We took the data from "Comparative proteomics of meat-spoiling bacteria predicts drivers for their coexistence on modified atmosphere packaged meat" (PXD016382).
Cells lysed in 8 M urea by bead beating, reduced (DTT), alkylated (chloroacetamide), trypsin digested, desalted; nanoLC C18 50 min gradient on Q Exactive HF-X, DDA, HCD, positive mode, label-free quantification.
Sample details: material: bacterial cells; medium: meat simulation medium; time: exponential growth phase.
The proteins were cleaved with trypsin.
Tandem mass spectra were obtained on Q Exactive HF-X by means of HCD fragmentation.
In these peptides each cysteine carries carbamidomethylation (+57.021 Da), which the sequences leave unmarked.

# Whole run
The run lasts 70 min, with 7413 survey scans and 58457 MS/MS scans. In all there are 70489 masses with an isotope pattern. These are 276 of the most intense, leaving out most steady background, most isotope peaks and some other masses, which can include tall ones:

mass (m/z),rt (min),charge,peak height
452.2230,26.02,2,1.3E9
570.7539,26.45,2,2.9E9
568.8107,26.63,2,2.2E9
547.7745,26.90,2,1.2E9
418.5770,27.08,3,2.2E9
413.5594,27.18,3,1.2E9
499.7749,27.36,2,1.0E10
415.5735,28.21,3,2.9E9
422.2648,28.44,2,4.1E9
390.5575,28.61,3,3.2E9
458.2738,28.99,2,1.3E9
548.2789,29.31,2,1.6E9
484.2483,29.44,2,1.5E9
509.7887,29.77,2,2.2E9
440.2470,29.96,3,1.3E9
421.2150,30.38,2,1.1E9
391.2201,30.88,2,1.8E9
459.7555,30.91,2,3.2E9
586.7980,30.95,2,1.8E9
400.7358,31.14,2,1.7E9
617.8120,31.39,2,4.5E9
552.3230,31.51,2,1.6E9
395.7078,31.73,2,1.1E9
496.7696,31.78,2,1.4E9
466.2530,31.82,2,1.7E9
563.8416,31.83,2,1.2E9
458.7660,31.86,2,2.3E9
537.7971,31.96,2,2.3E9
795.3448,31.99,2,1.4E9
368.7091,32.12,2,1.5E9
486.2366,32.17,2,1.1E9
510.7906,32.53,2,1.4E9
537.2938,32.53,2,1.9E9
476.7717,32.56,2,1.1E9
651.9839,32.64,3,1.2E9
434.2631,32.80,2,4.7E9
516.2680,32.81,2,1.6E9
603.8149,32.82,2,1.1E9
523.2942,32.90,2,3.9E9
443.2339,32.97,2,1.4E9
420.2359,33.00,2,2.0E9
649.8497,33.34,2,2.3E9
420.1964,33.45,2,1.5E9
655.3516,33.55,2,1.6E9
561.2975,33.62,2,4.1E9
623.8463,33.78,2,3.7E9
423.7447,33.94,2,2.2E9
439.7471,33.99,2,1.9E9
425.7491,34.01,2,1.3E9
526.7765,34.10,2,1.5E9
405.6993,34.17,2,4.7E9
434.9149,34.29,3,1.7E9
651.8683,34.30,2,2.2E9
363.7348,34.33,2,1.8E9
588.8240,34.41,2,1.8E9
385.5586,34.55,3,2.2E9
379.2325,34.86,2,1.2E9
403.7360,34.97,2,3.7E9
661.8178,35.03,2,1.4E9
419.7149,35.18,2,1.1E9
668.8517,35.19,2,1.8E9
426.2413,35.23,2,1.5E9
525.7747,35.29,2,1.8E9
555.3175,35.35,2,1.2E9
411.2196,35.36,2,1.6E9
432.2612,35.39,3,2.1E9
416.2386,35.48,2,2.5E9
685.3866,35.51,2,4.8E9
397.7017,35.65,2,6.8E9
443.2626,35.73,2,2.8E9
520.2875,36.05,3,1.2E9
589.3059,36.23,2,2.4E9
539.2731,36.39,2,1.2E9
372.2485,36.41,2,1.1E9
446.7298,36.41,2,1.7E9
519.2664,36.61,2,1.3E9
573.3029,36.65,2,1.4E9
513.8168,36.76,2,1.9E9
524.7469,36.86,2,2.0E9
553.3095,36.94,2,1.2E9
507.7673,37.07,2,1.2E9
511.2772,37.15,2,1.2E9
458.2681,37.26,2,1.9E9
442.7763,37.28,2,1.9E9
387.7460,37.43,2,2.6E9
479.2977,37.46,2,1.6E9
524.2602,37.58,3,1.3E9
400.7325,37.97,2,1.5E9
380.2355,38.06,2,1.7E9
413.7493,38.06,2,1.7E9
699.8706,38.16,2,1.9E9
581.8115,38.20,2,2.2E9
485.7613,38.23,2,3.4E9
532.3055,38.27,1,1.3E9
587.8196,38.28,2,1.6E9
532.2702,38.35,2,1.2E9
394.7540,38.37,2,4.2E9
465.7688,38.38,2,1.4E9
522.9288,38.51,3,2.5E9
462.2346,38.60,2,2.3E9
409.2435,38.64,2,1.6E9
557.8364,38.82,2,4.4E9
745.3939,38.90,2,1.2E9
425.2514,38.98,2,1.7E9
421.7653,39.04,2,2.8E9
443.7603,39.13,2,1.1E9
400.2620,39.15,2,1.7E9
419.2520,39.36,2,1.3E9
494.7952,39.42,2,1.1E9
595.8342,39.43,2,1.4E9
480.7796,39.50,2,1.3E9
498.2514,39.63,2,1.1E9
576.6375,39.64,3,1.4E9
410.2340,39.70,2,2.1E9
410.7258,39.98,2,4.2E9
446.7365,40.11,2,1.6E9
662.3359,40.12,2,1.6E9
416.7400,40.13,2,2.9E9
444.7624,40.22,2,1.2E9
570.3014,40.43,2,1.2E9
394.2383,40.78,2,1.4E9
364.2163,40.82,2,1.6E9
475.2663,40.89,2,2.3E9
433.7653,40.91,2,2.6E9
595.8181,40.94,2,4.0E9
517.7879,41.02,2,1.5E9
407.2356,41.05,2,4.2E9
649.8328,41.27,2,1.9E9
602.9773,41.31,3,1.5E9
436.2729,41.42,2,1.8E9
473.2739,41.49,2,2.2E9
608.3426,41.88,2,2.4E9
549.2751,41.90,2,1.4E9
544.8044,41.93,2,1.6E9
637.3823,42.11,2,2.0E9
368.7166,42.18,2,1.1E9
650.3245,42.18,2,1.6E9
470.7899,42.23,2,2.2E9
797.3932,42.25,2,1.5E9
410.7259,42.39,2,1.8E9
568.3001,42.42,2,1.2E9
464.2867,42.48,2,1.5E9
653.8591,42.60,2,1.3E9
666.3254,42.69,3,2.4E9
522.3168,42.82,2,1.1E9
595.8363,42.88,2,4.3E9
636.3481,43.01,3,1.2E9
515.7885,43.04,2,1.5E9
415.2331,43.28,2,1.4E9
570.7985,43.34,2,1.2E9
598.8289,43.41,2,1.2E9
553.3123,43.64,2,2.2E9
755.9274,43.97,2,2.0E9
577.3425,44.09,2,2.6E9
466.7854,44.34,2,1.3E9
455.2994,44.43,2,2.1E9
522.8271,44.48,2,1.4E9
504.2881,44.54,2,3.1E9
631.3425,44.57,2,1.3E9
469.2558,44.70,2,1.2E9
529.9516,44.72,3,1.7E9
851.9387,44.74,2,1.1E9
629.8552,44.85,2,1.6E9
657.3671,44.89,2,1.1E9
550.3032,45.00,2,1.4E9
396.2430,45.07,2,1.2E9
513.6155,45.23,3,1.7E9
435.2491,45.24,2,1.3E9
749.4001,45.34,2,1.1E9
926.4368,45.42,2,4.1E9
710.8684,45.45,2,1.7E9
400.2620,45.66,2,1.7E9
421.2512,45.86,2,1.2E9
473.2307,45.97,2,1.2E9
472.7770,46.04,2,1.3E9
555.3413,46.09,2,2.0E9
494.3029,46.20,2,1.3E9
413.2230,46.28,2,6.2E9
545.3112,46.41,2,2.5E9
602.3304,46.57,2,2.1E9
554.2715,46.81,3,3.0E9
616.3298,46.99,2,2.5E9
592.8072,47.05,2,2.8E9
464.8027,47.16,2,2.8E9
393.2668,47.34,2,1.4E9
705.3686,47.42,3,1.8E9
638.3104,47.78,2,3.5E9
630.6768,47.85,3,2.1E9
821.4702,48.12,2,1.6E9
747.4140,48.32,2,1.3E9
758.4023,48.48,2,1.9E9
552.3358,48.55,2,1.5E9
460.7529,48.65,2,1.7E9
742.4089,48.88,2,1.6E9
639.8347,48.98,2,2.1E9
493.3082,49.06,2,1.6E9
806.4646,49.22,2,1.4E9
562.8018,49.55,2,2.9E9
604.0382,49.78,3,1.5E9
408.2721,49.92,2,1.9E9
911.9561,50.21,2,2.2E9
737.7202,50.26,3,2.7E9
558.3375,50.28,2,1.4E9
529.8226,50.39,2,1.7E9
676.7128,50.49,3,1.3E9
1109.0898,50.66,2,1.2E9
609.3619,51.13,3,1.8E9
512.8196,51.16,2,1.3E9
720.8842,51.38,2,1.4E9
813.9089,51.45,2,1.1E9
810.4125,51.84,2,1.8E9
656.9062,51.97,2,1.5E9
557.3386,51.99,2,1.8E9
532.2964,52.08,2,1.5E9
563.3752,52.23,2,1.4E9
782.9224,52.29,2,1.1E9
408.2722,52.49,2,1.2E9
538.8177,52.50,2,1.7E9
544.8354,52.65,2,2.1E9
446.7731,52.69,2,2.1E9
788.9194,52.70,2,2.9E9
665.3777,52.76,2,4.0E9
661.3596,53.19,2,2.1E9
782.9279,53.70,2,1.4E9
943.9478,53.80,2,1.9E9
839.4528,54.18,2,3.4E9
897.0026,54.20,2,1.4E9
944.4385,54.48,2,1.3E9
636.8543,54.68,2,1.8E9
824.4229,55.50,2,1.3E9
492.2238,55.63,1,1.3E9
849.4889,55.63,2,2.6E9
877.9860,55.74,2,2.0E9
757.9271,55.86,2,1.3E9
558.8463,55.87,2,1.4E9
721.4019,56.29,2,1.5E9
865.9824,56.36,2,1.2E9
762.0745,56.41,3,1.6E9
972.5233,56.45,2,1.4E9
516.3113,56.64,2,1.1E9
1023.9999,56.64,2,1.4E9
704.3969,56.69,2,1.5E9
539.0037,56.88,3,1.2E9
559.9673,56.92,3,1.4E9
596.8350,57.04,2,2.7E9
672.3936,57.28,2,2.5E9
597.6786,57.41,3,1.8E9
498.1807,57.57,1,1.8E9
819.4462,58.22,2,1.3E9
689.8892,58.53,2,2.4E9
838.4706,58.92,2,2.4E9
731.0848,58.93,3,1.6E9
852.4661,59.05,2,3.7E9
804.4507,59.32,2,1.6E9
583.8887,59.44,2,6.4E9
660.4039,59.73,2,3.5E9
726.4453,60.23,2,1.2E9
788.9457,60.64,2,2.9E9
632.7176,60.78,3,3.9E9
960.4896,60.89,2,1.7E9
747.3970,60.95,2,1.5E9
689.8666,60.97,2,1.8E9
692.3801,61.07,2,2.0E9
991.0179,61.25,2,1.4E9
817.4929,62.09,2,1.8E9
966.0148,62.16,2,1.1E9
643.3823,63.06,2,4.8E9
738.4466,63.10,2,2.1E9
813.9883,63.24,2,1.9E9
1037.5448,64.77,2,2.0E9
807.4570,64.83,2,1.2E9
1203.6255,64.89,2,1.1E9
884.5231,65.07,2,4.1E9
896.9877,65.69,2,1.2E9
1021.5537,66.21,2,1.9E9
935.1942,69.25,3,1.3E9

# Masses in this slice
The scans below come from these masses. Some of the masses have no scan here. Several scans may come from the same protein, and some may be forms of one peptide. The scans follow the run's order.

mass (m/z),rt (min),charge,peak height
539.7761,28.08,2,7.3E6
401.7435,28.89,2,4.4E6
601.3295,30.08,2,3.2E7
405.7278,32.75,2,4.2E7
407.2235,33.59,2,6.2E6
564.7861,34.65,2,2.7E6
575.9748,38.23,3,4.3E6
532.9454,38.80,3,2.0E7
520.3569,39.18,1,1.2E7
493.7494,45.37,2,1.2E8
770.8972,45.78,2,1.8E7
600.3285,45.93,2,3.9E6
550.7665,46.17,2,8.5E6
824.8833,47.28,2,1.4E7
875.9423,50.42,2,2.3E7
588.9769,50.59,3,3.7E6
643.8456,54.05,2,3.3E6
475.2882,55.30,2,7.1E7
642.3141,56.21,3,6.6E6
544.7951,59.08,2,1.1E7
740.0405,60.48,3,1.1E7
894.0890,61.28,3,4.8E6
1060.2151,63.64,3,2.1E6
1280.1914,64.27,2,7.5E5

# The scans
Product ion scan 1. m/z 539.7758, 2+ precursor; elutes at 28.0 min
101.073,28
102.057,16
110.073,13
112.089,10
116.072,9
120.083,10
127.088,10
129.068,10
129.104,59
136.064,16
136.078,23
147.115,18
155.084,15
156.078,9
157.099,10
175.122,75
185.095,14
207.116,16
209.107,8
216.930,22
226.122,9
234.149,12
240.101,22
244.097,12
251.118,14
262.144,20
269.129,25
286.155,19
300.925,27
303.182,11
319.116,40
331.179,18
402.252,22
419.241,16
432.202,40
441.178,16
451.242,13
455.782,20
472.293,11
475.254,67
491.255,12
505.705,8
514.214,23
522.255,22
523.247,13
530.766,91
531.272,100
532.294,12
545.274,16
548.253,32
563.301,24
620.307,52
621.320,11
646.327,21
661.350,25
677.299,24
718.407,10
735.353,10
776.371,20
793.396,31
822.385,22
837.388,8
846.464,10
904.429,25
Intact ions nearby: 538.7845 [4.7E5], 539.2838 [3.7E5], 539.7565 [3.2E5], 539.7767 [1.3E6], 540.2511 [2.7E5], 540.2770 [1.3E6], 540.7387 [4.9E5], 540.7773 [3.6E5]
Fragment assignments:
* 531.272 = prec-H2O 2+ 13C
* 530.766 = prec-H2O 2+
* 175.122 = y1
* 475.254 = y7 2+
* 548.253 = b4
* 793.396 = y6
* 101.073 = imm Q
* 269.129 = b2-NH3
* 904.429 = b7
* 677.299 = b5
* 402.252 = y3
* 646.327 = y5
* 776.371 = b6
* 286.155 = b2
* 102.057 = a1
* 303.182 = y2
* 120.083 = imm F
* 112.089 = imm R-NH3
Call: ERFDEVQR (confidence 99%)
Source protein: Regulator (rnyF, A0A1D2LH24)

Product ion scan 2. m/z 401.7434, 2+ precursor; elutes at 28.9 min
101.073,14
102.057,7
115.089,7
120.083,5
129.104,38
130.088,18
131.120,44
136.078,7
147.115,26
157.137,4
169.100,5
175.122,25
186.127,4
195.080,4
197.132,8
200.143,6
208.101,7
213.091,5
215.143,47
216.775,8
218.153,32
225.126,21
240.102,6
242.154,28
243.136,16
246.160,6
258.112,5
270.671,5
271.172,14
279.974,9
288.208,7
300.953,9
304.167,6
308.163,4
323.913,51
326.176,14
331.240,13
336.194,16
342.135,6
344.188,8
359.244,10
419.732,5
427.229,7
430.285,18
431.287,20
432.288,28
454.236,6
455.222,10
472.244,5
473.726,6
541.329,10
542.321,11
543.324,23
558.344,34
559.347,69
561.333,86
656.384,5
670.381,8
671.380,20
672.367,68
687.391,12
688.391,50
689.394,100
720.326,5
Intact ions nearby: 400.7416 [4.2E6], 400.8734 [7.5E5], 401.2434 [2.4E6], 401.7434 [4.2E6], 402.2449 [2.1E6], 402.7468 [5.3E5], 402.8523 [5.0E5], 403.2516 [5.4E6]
Fragment assignments:
* 689.394 = y7
* 561.333 = y5
* 672.367 = y7-NH3
* 129.104 = y1-H2O
* 218.153 = y2
* 432.288 = y4
* 242.154 = b3
* 147.115 = y1
* 543.324 = y5-H2O
* 671.380 = y7-H2O
* 130.088 = y1-NH3
* 336.194 = y7-H2O 2+
* 326.176 = int ETL-H2O
* 331.240 = y3
* 344.188 = int ETL
* 102.057 = imm E
* 454.236 = b5-H2O
* 240.102 = int AGE-H2O
* 200.143 = y2-H2O
* 472.244 = b5
* 258.112 = int AGE
* 157.137 = a2
Call: LAGETLAK (confidence 99%)
Source protein: LacI family DNA-binding transcriptional regulator (C122C_1314, A0A9Q3XST2, Leuconostoc gasicomitatum)
Another precursor seems to contribute: IEQAALR, charge 2, m/z 400.74; its peaks: y1 175.122, b2 243.136, y2 288.208, y3 359.244, y4 430.285, y5 558.344, y6 687.391

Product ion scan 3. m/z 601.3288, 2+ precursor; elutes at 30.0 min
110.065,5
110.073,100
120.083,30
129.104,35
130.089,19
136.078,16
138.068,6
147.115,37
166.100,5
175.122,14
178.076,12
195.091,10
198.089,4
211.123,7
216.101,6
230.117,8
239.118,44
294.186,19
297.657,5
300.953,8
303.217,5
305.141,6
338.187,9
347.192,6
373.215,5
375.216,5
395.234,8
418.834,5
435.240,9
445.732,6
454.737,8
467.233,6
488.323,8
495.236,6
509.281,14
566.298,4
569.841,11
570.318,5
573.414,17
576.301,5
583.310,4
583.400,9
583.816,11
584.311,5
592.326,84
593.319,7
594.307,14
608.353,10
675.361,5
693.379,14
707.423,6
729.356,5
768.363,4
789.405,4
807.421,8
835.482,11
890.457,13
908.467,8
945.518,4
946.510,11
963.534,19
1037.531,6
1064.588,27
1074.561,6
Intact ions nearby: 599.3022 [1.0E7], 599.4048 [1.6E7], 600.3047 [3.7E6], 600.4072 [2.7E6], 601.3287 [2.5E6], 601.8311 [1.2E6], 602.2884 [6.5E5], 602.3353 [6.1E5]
Fragment assignments:
* 110.073 = imm H
* 592.326 = prec-H2O 2+
* 239.118 = b2
* 147.115 = y1
* 129.104 = y1-H2O
* 120.083 = imm F
* 1064.588 = y9
* 963.534 = y8
* 130.089 = y1-NH3
* 294.186 = y2
* 693.379 = b6
* 509.281 = y4
* 594.307 = b5
* 890.457 = b8-H2O
* 835.482 = y7
* 946.510 = y8-NH3
* 608.353 = y5
* 338.187 = b6-H2O 2+
* 395.234 = y3
* 807.421 = b7
* 230.117 = int TQ
* 454.737 = b8 2+
* 908.467 = b8
* 211.123 = a2
* 495.236 = b4
* 216.101 = int NT
* 347.192 = b6 2+
* 445.732 = b8-H2O 2+
* 707.423 = y6
* 1037.531 = b9-H2O
* 675.361 = b6-H2O
* 576.301 = b5-H2O
* 297.657 = b5 2+
* 945.518 = y8-H2O
* 789.405 = b7-H2O
* 198.089 = int NT-H2O
Call: HTQQVVNTFK (confidence 99%)
Source protein: RidA family protein (CNY62_07760, A0A1D2LKI5)

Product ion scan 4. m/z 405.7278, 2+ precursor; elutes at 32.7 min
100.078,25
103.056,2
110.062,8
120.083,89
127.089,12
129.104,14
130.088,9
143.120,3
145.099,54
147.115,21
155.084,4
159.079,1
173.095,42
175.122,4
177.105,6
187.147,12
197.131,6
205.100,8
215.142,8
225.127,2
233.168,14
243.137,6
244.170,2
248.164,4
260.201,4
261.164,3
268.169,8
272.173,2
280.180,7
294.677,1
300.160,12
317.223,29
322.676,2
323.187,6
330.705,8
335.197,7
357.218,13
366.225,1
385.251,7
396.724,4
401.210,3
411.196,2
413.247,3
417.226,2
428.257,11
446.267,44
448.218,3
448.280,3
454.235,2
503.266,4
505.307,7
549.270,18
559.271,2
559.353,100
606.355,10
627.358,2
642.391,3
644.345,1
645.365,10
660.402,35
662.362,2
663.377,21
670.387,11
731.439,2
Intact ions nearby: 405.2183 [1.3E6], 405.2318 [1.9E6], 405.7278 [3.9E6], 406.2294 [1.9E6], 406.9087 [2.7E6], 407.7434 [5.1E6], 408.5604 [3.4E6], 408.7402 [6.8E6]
Fragment assignments:
* 120.083 = imm F
* 663.377 = y7
* 147.115 = y1
* 129.104 = y1-H2O
* 606.355 = y6
* 645.365 = y7-H2O
* 130.088 = y1-NH3
* 205.100 = b2
* 335.197 = y3
* 505.307 = y5
* 177.105 = a2
* 323.187 = y7-H2O 2+
* 396.724 = prec-H2O 2+
* 248.164 = y2
* 448.280 = y4
* 294.677 = y6-H2O 2+
Call: FGTGLSTK (confidence 99%)
Source protein: Phage protein (CNY62_01480, A0A1D2LQH7)

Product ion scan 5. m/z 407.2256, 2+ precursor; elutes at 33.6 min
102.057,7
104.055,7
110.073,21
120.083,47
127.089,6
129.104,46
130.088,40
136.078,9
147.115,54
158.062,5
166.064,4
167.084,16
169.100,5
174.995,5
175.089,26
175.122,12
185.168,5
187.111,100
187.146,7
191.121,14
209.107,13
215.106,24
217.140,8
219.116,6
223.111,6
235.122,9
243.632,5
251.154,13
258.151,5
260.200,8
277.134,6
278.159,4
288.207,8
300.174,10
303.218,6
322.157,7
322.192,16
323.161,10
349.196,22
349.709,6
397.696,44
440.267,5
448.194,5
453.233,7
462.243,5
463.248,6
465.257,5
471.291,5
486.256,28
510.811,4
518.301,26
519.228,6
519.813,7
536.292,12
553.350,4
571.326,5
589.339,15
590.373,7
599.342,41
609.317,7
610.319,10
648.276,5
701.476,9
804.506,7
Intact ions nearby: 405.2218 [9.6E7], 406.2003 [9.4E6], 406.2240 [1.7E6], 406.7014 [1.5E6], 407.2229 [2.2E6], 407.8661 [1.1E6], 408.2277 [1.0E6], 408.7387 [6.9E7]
Fragment assignments:
* 187.111 = a2
* 147.115 = y1
* 129.104 = y1-H2O
* 599.342 = y5
* 130.088 = y1-NH3
* 486.256 = y4
* 215.106 = b2
* 349.196 = y3
* 110.073 = imm H
* 322.192 = int LHA
* 209.107 = int HA
* 251.154 = int LH
* 536.292 = b5
* 300.174 = y5 2+
* 104.055 = imm M
* 453.233 = int LHAM
* 349.709 = y6 2+
* 465.257 = b4
* 243.632 = y4 2+
* 278.159 = y2
Call: DVLHAMK (confidence 99%)
Source protein: Transcriptional regulator ZurR (zur, A0A1D2K7K0)

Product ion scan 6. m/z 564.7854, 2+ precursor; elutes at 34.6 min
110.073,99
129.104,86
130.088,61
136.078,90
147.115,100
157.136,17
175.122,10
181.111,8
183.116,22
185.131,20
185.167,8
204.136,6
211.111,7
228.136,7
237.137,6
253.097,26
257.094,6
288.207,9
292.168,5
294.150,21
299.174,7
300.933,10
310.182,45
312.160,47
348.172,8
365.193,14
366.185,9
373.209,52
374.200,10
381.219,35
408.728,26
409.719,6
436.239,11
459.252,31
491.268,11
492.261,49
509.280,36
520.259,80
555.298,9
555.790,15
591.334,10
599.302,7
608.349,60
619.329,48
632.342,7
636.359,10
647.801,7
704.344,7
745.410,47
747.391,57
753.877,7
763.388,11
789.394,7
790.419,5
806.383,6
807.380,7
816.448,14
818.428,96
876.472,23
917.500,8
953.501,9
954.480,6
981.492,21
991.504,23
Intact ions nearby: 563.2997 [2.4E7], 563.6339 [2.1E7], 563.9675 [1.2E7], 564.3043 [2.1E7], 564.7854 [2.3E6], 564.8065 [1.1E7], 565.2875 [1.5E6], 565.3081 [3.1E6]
Fragment assignments:
* 110.073 = imm H
* 253.097 = b2
* 991.504 = y8
* 876.472 = y7
* 763.388 = y6
* 175.122 = y1
* 288.207 = y2
* 366.185 = b3
* 348.172 = b3-H2O
* 632.342 = y5
Call: HDLMSQEIR (confidence 90%)
Source protein: NAD kinase (ppnKA, A0A1D2LYB7)

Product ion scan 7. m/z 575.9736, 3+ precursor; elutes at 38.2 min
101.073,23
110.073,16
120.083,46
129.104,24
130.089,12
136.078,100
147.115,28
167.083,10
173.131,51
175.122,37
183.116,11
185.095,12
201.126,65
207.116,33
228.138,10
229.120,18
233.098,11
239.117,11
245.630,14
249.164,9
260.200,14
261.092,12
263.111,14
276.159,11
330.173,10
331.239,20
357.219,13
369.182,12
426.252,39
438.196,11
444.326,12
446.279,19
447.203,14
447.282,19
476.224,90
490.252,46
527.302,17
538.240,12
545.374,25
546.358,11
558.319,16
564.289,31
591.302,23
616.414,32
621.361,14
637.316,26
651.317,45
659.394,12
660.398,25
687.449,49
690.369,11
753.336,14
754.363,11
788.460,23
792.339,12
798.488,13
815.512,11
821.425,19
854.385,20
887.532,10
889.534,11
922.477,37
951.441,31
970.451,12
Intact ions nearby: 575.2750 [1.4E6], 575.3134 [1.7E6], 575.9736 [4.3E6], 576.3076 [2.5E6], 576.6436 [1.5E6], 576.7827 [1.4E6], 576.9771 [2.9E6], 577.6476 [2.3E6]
Fragment assignments:
* 136.078 = imm Y
* 687.449 = y7
* 207.116 = a2
* 616.414 = y6
* 147.115 = y1
* 545.374 = y5
* 129.104 = y1-H2O
* 101.073 = imm Q
* 331.239 = y3
* 110.073 = imm H
* 260.200 = y2
* 447.203 = b8-H2O 2+
* 357.219 = int AATI
* 798.488 = y8-NH3
* 444.326 = y4
* 130.089 = y1-NH3
* 792.339 = b7-H2O
* 815.512 = y8
Call: AYYHSSTTQAATIALK (confidence 99%)
Source protein: Ribonuclease Z (rnz, A0A1D2LRT5)
Another precursor seems to contribute: THNQGVFDAYTPAM(+15.99)R, charge 3, m/z 575.28; its peaks: y1 175.122, b2 239.117, y4 490.252, y5 591.302, b6 637.316, y6 754.363, b9 970.451

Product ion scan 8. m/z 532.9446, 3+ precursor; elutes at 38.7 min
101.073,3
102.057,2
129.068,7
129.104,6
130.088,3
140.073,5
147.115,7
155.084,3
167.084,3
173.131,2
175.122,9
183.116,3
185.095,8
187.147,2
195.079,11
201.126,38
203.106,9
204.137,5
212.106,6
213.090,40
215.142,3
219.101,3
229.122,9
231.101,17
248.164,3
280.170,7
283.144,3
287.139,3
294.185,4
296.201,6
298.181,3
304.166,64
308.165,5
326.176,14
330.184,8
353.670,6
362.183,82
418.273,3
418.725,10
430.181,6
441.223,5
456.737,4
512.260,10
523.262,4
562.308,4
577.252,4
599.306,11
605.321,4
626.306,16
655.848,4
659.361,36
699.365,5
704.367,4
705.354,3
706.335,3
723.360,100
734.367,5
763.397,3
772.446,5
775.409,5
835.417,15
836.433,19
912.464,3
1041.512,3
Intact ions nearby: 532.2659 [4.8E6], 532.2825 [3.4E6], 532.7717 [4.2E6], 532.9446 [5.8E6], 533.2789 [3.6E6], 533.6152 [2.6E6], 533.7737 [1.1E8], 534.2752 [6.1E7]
Fragment assignments:
* 599.306 = y11 2+
* 175.122 = y1
* 129.068 = b2
* 775.409 = y7
* 699.365 = y13 2+
* 704.367 = y6
* 456.737 = y8 2+
* 655.848 = y12 2+
* 912.464 = y8
* 763.397 = y15 2+
* 1041.512 = y9
* 287.139 = b4
* 101.073 = a2
* 102.057 = imm E
Call: AGASLGVEHASDDVIR (confidence 90%)
Source protein: Ribonuclease M5 (rnmV, A0A1D2L0G5)
Another precursor seems to contribute: ETLPNAM(+15.99)FK, charge 2, m/z 533.77; its peaks: y1 147.115, b2 231.101, y2 294.185, y3 441.223, y4 512.260, y5 626.306, y6 723.360

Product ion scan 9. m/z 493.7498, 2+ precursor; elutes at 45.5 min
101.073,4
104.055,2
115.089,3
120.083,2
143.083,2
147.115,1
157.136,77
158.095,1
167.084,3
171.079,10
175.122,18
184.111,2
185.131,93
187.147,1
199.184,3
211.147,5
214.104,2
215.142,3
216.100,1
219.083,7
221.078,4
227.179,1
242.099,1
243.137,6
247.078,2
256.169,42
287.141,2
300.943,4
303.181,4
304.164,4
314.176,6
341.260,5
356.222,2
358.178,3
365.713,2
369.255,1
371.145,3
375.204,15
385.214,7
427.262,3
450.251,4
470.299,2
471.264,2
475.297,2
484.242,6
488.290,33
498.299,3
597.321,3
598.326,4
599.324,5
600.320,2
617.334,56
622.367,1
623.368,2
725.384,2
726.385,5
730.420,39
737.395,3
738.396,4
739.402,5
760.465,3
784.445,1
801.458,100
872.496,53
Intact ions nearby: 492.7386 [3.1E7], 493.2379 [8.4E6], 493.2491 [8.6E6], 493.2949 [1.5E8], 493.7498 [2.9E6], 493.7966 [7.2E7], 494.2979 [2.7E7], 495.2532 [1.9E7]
Fragment assignments: nothing assigned
Call: unknown

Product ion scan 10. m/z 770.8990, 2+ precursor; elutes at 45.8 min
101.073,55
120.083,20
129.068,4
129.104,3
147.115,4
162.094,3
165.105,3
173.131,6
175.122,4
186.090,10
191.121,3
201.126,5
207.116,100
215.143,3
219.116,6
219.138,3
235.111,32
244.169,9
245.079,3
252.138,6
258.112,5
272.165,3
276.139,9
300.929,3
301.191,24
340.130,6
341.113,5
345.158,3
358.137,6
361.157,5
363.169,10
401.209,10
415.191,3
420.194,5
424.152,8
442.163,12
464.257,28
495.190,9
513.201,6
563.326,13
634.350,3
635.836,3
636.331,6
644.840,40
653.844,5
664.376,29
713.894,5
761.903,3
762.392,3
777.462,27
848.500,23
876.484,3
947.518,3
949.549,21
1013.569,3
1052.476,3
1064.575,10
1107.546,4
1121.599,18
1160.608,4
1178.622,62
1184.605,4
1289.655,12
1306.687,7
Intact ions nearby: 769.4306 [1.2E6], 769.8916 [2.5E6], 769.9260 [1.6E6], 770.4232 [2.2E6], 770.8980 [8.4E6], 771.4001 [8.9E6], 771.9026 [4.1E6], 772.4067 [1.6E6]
Fragment assignments:
* 207.116 = a2
* 1178.622 = y12
* 101.073 = imm Q
* 644.840 = y13-H2O 2+
* 235.111 = b2
* 664.376 = y6
* 464.257 = y4
* 777.462 = y7
* 301.191 = y3
* 848.500 = y8
* 949.549 = y9
* 120.083 = imm F
* 1121.599 = y11
* 563.326 = y5
* 1289.655 = y13-NH3
* 363.169 = b3
* 186.090 = int QG
* 401.209 = int DTAL
* 1064.575 = y10
* 276.139 = int FQ
* 244.169 = y2
* 1306.687 = y13
* 173.131 = int TV-CO
* 201.126 = int TV
* 653.844 = y13 2+
* 420.194 = b4
* 1160.608 = y12-H2O
* 147.115 = y1
* 129.104 = y1-H2O
* 345.158 = b3-H2O
* 215.143 = int LT
Call: SFQGGDTALTVYGPK (confidence 99%)
Source protein: Ribonuclease Z (rnz, A0A1D2LRT5)

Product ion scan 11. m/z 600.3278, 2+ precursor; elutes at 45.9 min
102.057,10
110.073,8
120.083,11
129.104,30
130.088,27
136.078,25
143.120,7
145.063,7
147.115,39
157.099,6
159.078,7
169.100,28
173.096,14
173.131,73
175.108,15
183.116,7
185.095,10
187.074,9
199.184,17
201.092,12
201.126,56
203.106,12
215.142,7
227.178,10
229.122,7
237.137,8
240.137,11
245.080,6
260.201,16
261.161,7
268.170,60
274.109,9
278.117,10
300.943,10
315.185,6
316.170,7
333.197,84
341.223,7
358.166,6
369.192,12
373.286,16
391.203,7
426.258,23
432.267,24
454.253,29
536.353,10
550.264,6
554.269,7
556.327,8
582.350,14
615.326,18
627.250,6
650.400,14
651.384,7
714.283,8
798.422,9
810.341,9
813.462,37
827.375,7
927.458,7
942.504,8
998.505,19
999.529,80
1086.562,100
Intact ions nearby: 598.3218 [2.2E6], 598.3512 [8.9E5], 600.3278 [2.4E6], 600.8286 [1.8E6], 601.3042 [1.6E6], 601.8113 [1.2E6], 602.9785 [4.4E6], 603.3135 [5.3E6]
Fragment assignments:
* 1086.562 = y9
* 999.529 = y8
* 173.131 = a2
* 201.126 = b2
* 147.115 = y1
* 813.462 = y6
* 129.104 = y1-H2O
* 130.088 = y1-NH3
* 136.078 = imm Y
* 199.184 = int LI-CO
* 373.286 = y3
* 260.201 = y2
* 650.400 = y5
* 240.137 = b3-H2O
* 102.057 = imm E
* 227.178 = int LI
* 536.353 = y4
* 278.117 = int YN
* 274.109 = int SGE
* 810.341 = b7-NH3
* 187.074 = int GE
* 942.504 = y7
* 145.063 = int SG
* 391.203 = int NYL
* 183.116 = b2-H2O
* 159.078 = int GE-CO
* 827.375 = b7
* 554.269 = int YNYL
* 550.264 = b5
Call: ISGEYNYLIK (confidence 99%)
Source protein: Lrp/AsnC family transcriptional regulator (CNY62_03575, A0A1D2L2M8)

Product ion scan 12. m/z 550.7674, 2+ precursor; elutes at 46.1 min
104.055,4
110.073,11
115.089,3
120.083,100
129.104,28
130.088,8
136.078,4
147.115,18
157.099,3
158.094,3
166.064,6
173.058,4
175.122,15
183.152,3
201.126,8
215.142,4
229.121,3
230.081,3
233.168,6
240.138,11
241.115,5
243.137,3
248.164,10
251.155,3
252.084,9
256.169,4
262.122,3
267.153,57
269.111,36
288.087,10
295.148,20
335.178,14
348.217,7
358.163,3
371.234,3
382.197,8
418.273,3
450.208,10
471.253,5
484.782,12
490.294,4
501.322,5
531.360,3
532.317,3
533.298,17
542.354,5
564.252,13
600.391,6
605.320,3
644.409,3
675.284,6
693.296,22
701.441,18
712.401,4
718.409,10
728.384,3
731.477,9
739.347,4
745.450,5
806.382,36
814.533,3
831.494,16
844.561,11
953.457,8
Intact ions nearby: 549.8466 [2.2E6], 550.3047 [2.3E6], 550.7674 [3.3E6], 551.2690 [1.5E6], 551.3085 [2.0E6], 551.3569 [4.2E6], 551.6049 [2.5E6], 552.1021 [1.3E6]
Fragment assignments:
* 120.083 = imm F
* 267.153 = a2
* 806.382 = y7
* 129.104 = y1-H2O
* 693.296 = y6
* 295.148 = b2
* 147.115 = y1
* 335.178 = y3
* 564.252 = y5
* 450.208 = y4
* 130.088 = y1-NH3
* 953.457 = y8
* 675.284 = y6-H2O
* 104.055 = imm M
* 215.142 = int IE-CO
* 173.058 = int N(+0.98)G
* 230.081 = int NN(+0.98)
* 243.137 = int IE
Call: FFIENN(+0.98)GMK (confidence 99%)
Source protein: Phage protein (CNY62_01480, A0A1D2LQH7)

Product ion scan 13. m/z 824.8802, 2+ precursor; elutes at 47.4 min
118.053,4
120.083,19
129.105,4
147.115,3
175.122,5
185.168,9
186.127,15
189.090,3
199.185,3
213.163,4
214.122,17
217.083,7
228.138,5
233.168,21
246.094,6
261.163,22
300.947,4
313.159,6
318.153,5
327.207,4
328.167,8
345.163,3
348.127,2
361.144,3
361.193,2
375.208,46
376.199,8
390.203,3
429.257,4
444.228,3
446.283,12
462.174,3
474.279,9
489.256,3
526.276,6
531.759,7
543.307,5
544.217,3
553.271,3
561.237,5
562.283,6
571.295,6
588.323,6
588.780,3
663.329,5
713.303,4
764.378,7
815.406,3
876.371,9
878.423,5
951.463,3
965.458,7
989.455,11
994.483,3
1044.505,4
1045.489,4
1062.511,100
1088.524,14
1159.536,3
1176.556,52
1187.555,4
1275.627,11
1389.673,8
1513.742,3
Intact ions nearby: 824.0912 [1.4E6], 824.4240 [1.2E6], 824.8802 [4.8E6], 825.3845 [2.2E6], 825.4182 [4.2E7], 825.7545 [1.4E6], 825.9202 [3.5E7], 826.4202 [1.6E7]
Fragment assignments:
* 1088.524 = y8
* 989.455 = y7
* 876.371 = y6
* 217.083 = b2
* 561.237 = b5
* 129.105 = y1-H2O
* 713.303 = y5
* 553.271 = y4
* 462.174 = b4
* 390.203 = y3
* 189.090 = a2
* 544.217 = b5-NH3
* 147.115 = y1
* 348.127 = b3
Call: SEMNVVIYCYNEK (confidence 90%)
Source protein: MarR family transcriptional regulator (CNY62_07660, A0A1D2LNZ8)
Another precursor seems to contribute: FLNVNPSNTTWSNR, charge 2, m/z 825.42; its peaks: y1 175.122, b2 261.163, b3 375.208, y3 376.199, b4 474.279, y4 562.283, b5 588.323, y5 663.329, y6 764.378, y7 878.423, y8 965.458, y9 1062.511, y10 1176.556, y11 1275.627, y12 1389.673

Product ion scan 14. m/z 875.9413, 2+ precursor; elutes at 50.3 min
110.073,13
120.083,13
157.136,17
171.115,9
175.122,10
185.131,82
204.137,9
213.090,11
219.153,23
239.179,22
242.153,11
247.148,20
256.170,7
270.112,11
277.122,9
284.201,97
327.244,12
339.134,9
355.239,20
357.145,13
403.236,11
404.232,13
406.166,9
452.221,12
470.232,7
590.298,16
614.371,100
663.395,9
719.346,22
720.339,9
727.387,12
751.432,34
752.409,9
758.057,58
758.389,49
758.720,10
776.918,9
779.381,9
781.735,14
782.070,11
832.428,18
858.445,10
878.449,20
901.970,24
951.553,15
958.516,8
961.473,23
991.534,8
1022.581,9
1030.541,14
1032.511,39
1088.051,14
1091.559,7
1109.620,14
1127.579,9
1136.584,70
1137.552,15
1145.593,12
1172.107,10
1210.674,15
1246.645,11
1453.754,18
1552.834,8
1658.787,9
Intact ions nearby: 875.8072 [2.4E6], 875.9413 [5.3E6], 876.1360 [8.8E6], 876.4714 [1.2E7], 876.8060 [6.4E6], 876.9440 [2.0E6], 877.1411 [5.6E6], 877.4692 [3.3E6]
Fragment assignments:
* 1032.511 = y10
* 961.473 = y9
* 219.153 = a2
* 719.346 = y7
* 247.148 = b2
* 832.428 = y8
* 590.298 = y6
* 120.083 = imm F
* 1145.593 = y11
* 1246.645 = y12
* 1127.579 = y11-H2O
* 204.137 = y2
Call: VFEETLAEIESNNAGK (confidence 99%)
Source protein: Phage protein (CNY62_01480, A0A1D2LQH7)

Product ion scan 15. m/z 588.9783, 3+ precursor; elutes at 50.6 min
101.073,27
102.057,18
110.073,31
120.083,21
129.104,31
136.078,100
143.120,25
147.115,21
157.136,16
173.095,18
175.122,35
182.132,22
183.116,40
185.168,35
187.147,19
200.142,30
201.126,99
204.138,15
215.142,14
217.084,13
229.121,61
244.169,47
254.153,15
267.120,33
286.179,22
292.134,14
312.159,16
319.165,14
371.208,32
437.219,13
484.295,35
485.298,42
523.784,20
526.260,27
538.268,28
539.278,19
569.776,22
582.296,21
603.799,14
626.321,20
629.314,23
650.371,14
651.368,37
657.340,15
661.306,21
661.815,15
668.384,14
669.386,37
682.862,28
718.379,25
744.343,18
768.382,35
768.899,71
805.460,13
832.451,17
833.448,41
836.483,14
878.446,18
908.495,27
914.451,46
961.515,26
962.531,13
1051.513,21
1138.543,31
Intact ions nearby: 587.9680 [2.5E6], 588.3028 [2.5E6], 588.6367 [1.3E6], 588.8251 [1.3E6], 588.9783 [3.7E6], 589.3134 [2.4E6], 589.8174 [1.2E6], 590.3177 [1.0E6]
Fragment assignments:
* 136.078 = imm Y
* 201.126 = a2
* 768.899 = y14 2+
* 229.121 = b2
* 914.451 = y8
* 175.122 = y1
* 110.073 = imm H
* 1138.543 = y10
* 682.862 = y12 2+
* 526.260 = y9 2+
* 908.495 = b9
* 718.379 = y13 2+
* 629.314 = y5
* 286.179 = int TAL
* 569.776 = y10 2+
* 120.083 = imm F
* 1051.513 = y9
* 626.321 = y11 2+
* 173.095 = int TA
* 102.057 = imm E
* 744.343 = y6
* 312.159 = b3-H2O
Call: VETALLSHGIDSYGFR (confidence 99%)
Source protein: Ribonuclease Z (rnz, A0A1D2LRT5)

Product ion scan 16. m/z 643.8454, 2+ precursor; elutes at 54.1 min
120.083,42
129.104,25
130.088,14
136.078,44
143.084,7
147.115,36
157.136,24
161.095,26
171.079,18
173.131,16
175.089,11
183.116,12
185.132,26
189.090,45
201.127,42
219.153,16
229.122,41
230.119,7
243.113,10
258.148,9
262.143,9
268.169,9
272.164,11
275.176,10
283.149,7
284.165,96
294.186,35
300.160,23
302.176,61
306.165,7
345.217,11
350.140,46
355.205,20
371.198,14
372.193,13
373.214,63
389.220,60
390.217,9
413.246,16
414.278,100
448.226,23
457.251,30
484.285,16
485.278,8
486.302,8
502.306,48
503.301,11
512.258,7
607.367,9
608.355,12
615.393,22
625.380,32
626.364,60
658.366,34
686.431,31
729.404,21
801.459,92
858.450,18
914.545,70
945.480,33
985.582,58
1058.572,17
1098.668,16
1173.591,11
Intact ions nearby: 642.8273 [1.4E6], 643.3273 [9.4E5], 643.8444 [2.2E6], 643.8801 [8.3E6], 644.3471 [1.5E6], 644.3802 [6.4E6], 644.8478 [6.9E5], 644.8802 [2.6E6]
Fragment assignments:
* 201.127 = a2
* 229.122 = b2
* 147.115 = y1
* 658.366 = y5
* 945.480 = y8
* 129.104 = y1-H2O
* 448.226 = y3
* 729.404 = y6
* 858.450 = y7
* 1058.572 = y9
* 130.088 = y1-NH3
* 1173.591 = y10
* 262.143 = y2
Call: LDLSEAPIWDK (confidence 99%)
Source protein: SulP family inorganic anion transporter (CNY62_05140, A0A1D2LPZ2)
Another precursor seems to contribute: TSLAIDAIINQK, charge 2, m/z 643.88; its peaks: b2 189.090, y2 275.176, b3 302.176, b4 373.214, y3 389.220, b5 486.302, y4 502.306, y5 615.393, y6 686.431, y7 801.459, y8 914.545, y9 985.582, y10 1098.668

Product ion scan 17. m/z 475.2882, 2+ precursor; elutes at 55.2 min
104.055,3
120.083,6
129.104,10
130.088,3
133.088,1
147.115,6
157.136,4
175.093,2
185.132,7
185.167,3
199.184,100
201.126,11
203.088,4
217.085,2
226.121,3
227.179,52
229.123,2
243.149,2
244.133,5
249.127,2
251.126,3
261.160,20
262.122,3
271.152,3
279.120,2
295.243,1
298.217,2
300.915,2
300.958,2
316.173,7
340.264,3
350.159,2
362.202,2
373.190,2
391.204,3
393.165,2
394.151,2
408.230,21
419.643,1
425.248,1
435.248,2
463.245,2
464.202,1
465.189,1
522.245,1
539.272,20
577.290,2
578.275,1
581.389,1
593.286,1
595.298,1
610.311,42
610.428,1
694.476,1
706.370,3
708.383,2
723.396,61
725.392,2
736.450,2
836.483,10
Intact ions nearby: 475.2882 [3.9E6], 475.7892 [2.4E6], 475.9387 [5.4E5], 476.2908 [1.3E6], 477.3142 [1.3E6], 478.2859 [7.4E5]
Fragment assignments:
* 199.184 = a2
* 723.396 = y6
* 227.179 = b2
* 610.311 = y5
* 408.230 = y3
* 539.272 = y4
* 261.160 = y2
* 836.483 = y7
* 129.104 = y1-H2O
* 185.132 = int IA
* 316.173 = int IAM
* 147.115 = y1
* 120.083 = imm F
* 244.133 = y2-NH3
* 203.088 = int AM
* 157.136 = int IA-CO
* 340.264 = b3
* 391.204 = y3-NH3
* 262.122 = int FN
* 130.088 = y1-NH3
* 104.055 = imm M
* 251.126 = int MF-CO
* 706.370 = y6-NH3
* 243.149 = y2-H2O
* 279.120 = int MF
* 298.217 = int LIA
* 350.159 = int AMF
* 175.093 = int AM-CO
* 463.245 = int IAMF
* 393.165 = int MFN
* 362.202 = y6 2+
* 464.202 = int AMFN
* 593.286 = y5-NH3
* 522.245 = y4-NH3
Call: LLIAMFNK (confidence 99%)
Source protein: MarR family transcriptional regulator (CNY62_07660, A0A1D2LNZ8)

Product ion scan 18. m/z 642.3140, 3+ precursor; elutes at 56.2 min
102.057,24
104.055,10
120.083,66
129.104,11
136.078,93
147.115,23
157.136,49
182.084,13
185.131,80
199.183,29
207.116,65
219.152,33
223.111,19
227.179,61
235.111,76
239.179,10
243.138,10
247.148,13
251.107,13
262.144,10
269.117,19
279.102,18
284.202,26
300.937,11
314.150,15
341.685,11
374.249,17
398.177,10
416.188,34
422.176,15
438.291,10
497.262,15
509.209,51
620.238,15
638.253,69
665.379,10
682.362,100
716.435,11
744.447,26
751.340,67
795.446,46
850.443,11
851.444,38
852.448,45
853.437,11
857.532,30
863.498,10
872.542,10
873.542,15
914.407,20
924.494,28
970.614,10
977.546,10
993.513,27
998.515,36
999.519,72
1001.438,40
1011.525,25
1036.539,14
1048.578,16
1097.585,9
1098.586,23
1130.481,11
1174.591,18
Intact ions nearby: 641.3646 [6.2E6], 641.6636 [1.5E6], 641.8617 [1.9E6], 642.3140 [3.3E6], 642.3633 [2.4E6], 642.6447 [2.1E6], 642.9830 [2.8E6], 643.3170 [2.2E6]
Fragment assignments:
* 682.362 = b6
* 136.078 = imm Y
* 638.253 = y5
* 751.340 = y6
* 509.209 = y4
* 795.446 = b7
* 1001.438 = y8
* 924.494 = b8
* 993.513 = b9-H2O
* 1011.525 = b9
* 102.057 = imm E
* 147.115 = y1
* 914.407 = y7
* 1174.591 = b10
* 422.176 = y3
* 497.262 = b9-H2O 2+
* 620.238 = y5-H2O
* 129.104 = y1-H2O
* 1130.481 = y9
* 341.685 = b6 2+
* 438.291 = b4
* 262.144 = y2
Call: RPALEDIESYLESCDK (confidence 99%)
Source protein: Phage protein (CNY62_01480, A0A1D2LQH7)

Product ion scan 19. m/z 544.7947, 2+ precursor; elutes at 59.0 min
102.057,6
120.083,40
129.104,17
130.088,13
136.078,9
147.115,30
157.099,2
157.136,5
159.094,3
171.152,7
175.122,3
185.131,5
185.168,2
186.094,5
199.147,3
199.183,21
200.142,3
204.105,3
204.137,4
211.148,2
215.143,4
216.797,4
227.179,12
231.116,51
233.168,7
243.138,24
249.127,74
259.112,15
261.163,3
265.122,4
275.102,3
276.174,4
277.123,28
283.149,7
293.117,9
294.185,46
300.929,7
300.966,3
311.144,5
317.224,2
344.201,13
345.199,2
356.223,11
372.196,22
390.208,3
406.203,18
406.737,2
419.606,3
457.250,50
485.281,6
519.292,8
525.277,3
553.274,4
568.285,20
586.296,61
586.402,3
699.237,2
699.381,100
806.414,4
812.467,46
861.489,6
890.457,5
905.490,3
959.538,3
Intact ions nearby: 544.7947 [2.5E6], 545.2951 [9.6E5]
Fragment assignments:
* 699.381 = y5
* 249.127 = a2
* 586.296 = y4
* 457.250 = y3
* 294.185 = y2
* 812.467 = y6
* 120.083 = imm F
* 147.115 = y1
* 277.123 = b2
* 243.138 = int LE
* 372.196 = b3-H2O
* 199.183 = int IL-CO
* 568.285 = y4-H2O
* 406.203 = int LEY
* 129.104 = y1-H2O
* 259.112 = b2-H2O
* 130.088 = y1-NH3
* 227.179 = int IL
* 356.223 = int ILE
* 293.117 = int EY
* 136.078 = imm Y
* 519.292 = int ILEY
* 283.149 = int YF-CO
* 233.168 = int FI-CO
* 485.281 = b4-H2O
* 102.057 = a1
* 311.144 = int YF
* 276.174 = y2-H2O
* 553.274 = int LEYF
* 265.122 = int EY-CO
* 215.143 = int LE-CO
* 959.538 = y7
* 390.208 = b3
* 261.163 = int FI
* 406.737 = y6 2+
Call: EFILEYFK (confidence 99%)
Source protein: Transcriptional regulator ZurR (zur, A0A1D2K7K0)

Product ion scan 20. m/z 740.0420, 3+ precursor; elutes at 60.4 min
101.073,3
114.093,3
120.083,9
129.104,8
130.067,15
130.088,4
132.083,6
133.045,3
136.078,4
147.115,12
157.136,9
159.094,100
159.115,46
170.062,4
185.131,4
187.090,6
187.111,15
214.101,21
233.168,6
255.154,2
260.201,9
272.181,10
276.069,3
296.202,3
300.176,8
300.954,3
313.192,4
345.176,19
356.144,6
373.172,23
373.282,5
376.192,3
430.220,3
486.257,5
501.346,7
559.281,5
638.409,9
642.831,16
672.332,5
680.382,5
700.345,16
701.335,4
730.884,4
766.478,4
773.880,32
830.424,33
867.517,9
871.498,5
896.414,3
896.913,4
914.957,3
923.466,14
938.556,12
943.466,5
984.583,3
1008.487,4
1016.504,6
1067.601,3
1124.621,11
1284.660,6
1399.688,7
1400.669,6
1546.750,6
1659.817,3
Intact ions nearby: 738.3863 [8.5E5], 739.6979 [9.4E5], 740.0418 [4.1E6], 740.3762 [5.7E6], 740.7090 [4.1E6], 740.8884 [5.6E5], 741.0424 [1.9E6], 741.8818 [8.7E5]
Fragment assignments:
* 159.094 = imm W
* 159.115 = a2
* 830.424 = y14 2+
* 773.880 = y13 2+
* 373.172 = int WW
* 345.176 = int WW-CO
* 642.831 = y11 2+
* 700.345 = y12 2+
* 187.111 = b2
* 923.466 = y15 2+
* 938.556 = y8
* 147.115 = y1
* 1124.621 = y10
* 272.181 = int WL-CO
* 638.409 = y5
* 120.083 = imm F
* 260.201 = y2
* 867.517 = y7
* 300.176 = int WL
* 129.104 = y1-H2O
* 501.346 = y4
* 1399.688 = y12
* 1284.660 = y11
* 1546.750 = y13
* 1016.504 = y16 2+
* 373.282 = y3
* 486.257 = int WWL
* 130.088 = y1-NH3
* 376.192 = int LFD
* 914.957 = y15-NH3 2+
* 101.073 = imm Q
* 276.069 = int DC
* 1067.601 = y9
* 133.045 = imm C(cam)
Call: SVWWLFDCGEATQHQLLK (confidence 99%)
Source protein: Ribonuclease Z (rnz, A0A1D2LRT5)

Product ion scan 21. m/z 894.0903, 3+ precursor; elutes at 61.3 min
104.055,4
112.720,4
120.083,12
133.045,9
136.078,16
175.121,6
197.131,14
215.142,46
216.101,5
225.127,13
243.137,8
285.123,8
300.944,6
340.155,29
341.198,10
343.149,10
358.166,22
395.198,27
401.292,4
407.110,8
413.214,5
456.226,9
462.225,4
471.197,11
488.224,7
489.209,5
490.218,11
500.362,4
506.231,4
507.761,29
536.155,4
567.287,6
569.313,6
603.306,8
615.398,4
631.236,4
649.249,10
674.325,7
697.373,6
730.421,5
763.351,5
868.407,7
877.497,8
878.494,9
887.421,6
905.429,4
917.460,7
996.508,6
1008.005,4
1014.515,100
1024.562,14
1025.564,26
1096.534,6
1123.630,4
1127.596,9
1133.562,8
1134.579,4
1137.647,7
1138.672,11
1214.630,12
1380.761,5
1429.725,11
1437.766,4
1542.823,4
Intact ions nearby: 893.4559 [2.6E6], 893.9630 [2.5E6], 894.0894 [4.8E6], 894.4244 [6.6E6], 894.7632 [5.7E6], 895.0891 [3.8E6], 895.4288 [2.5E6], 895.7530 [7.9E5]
Fragment assignments:
* 1014.515 = y9
* 215.142 = a2
* 340.155 = b3-H2O
* 507.761 = y9 2+
* 358.166 = b3
* 136.078 = imm Y
* 225.127 = b2-H2O
* 120.083 = imm F
* 1214.630 = y11
* 1429.725 = y13
* 471.197 = b4-H2O
* 490.218 = int PMNF
* 341.198 = y3
* 343.149 = int PMN
* 133.045 = imm C(cam)
* 456.226 = y4
* 1127.596 = y10
* 603.306 = int PMNFL
* 243.137 = b2
* 407.110 = int DMC
* 674.325 = int PGYQID
* 917.460 = y8
* 569.313 = y5
* 996.508 = y9-H2O
* 1096.534 = y19 2+
* 697.373 = y6
* 216.101 = int SQ
* 489.209 = b4
* 631.236 = b5-H2O
* 1542.823 = y14
* 104.055 = imm M
* 1008.005 = y18-NH3 2+
Call: EIDMCPMNFLSQSLPGYQIDGHK (confidence 99%)
Source protein: Transcriptional regulator ZurR (zur, A0A1D2K7K0)
Another precursor seems to contribute: ADYGGGQIFFDDVLIR, charge 2, m/z 893.46; its peaks: y1 175.121, y3 401.292, y4 500.362, y6 730.421, y8 1024.562, y9 1137.647

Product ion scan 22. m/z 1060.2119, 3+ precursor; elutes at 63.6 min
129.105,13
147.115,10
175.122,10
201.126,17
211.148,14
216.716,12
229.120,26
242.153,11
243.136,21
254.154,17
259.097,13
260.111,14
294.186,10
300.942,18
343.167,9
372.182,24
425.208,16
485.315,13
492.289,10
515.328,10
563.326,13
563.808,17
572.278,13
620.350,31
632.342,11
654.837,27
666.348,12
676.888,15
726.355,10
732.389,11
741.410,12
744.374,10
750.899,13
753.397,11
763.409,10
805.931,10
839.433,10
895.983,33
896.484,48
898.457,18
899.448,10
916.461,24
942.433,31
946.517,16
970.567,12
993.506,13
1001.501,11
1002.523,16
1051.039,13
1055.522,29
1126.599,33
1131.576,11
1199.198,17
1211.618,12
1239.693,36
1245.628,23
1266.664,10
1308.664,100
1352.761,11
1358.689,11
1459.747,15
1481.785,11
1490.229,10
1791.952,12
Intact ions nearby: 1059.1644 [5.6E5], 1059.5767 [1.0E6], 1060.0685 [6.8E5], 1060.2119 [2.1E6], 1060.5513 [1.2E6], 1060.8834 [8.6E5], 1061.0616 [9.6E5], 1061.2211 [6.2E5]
Fragment assignments:
* 1308.664 = y11
* 1239.693 = b11
* 1126.599 = b10
* 942.433 = y7
* 620.350 = b11 2+
* 1055.522 = y8
* 654.837 = y11 2+
* 916.461 = b8
* 372.182 = int IEE
* 243.136 = int IE
* 898.457 = b8-H2O
* 254.154 = int PGV
* 201.126 = int LS
* 563.808 = b10 2+
* 676.888 = b12 2+
* 260.111 = int MQ
* 211.148 = int PL
* 129.105 = y1-H2O
* 259.097 = int EE
* 741.410 = b13 2+
* 666.348 = b6
* 1211.618 = y10
* 732.389 = b13-H2O 2+
* 753.397 = b7
* 1352.761 = b12
* 1481.785 = b13
* 1131.576 = y19 2+
* 294.186 = y2
* 147.115 = y1
* 805.931 = b14 2+
* 899.448 = b8-NH3
Call: VSQTHLSYPLIIEEMQPGVIFEDEQFK via the M+1 peak (confidence 95%); else VSQTHLSYPLIIEEMQ(+0.98)PGVIFEDEQFK (confidence 5%)
The 1 Da shift has two readings: isotope or deamidation.
Source protein: Ribonuclease Z (rnz, A0A1D2LRT5)

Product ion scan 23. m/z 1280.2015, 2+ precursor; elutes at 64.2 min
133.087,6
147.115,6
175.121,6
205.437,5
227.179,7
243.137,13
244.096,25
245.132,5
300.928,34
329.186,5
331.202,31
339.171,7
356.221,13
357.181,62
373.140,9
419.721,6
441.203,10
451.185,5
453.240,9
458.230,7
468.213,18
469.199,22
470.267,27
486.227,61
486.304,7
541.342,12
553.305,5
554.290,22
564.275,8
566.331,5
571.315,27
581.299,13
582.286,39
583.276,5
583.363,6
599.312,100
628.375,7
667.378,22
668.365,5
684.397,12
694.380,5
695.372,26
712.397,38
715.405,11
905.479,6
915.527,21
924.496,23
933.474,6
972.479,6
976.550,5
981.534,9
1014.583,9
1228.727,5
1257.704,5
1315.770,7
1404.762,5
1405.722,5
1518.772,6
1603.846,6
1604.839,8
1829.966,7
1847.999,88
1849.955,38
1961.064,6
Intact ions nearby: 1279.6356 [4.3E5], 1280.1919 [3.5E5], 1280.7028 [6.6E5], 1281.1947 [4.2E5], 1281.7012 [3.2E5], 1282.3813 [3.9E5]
Fragment assignments:
* 599.312 = b5
* 357.181 = b3
* 486.227 = b4
* 582.286 = b5-NH3
* 712.397 = b6
* 331.202 = y3
* 470.267 = int NELI
* 571.315 = a5
* 695.372 = b6-NH3
* 244.096 = int EN
* 924.496 = y18 2+
* 469.199 = b4-NH3
* 915.527 = y9
* 468.213 = b4-H2O
* 356.221 = int ELI
* 243.137 = b2
* 581.299 = b5-H2O
* 684.397 = a6
* 541.342 = y5
* 715.405 = y7
* 373.140 = int ENE
* 1604.839 = y16 13C
* 1315.770 = y13
* 628.375 = y6
* 339.171 = b3-H2O
* 227.179 = int LI
* 1829.966 = y18-H2O
* 458.230 = a4
* 1603.846 = y16
* 147.115 = y1
* 1961.064 = y19
* 694.380 = b6-H2O
* 1228.727 = y12
* 245.132 = int PF
* 329.186 = a3
Call: LENELIPFGCASTLVSLSSPIPSK (confidence 90%)
Source protein: Lrp/AsnC family transcriptional regulator (CNY62_03575, A0A1D2L2M8)

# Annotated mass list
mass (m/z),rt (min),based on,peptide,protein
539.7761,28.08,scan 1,ERFDEVQR,rnyF
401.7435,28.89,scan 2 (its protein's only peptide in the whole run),LAGETLAK,LacI family DNA-binding transcriptional regulator (A0A9Q3XST2) (rests on one peptide)
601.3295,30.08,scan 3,HTQQVVNTFK,RidA family protein (A0A1D2LKI5)
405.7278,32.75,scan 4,FGTGLSTK,Phage protein (A0A1D2LQH7)
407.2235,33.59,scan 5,DVLHAMK,zur
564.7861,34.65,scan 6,HDLMSQEIR,ppnKA
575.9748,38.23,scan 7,AYYHSSTTQAATIALK,rnz
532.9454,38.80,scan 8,AGASLGVEHASDDVIR,rnmV
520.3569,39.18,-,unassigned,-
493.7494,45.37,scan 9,unassigned,-
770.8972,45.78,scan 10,SFQGGDTALTVYGPK,rnz
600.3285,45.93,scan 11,ISGEYNYLIK,Lrp/AsnC family transcriptional regulator (A0A1D2L2M8)
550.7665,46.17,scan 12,FFIENN(+0.98)GMK,Phage protein (A0A1D2LQH7)
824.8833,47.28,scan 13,SEMNVVIYCYNEK,MarR family transcriptional regulator (A0A1D2LNZ8)
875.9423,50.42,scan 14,VFEETLAEIESNNAGK,Phage protein (A0A1D2LQH7)
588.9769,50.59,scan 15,VETALLSHGIDSYGFR,rnz
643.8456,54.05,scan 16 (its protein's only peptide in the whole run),LDLSEAPIWDK,SulP family inorganic anion transporter (A0A1D2LPZ2) (rests on one peptide)
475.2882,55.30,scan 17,LLIAMFNK,MarR family transcriptional regulator (A0A1D2LNZ8)
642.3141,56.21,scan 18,RPALEDIESYLESCDK,Phage protein (A0A1D2LQH7)
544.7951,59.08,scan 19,EFILEYFK,zur
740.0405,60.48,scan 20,SVWWLFDCGEATQHQLLK,rnz
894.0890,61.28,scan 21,EIDMCPMNFLSQSLPGYQIDGHK,zur
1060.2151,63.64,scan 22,VSQTHLSYPLIIEEMQPGVIFEDEQFK via the M+1 peak,rnz
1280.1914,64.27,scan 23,LENELIPFGCASTLVSLSSPIPSK,Lrp/AsnC family transcriptional regulator (A0A1D2L2M8)

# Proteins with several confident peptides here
- Scans 4, 12, 14 and 18: 4 peptides of Phage protein (CNY62_01480, A0A1D2LQH7). These scans cover residues 26-42, 68-83 and 87-102 of its 115 residues.
- Scans 5, 19 and 21: 3 peptides of Transcriptional regulator ZurR (zur, A0A1D2K7K0). These scans cover residues 24-31, 41-47 and 104-126 of its 139 residues.
- Scans 7, 10, 15, 20 and 22: 5 peptides of Ribonuclease Z (rnz, A0A1D2LRT5). These scans cover residues 31-48, 80-94, 106-148 and 244-259 of its 308 residues.
- Scans 11 and 23: 2 peptides of Lrp/AsnC family transcriptional regulator (CNY62_03575, A0A1D2L2M8). These scans cover residues 93-102 and 114-137 of its 148 residues.
- Scans 13 and 17: 2 peptides of MarR family transcriptional regulator (CNY62_07660, A0A1D2LNZ8). These scans cover residues 19-31 and 51-58 of its 86 residues.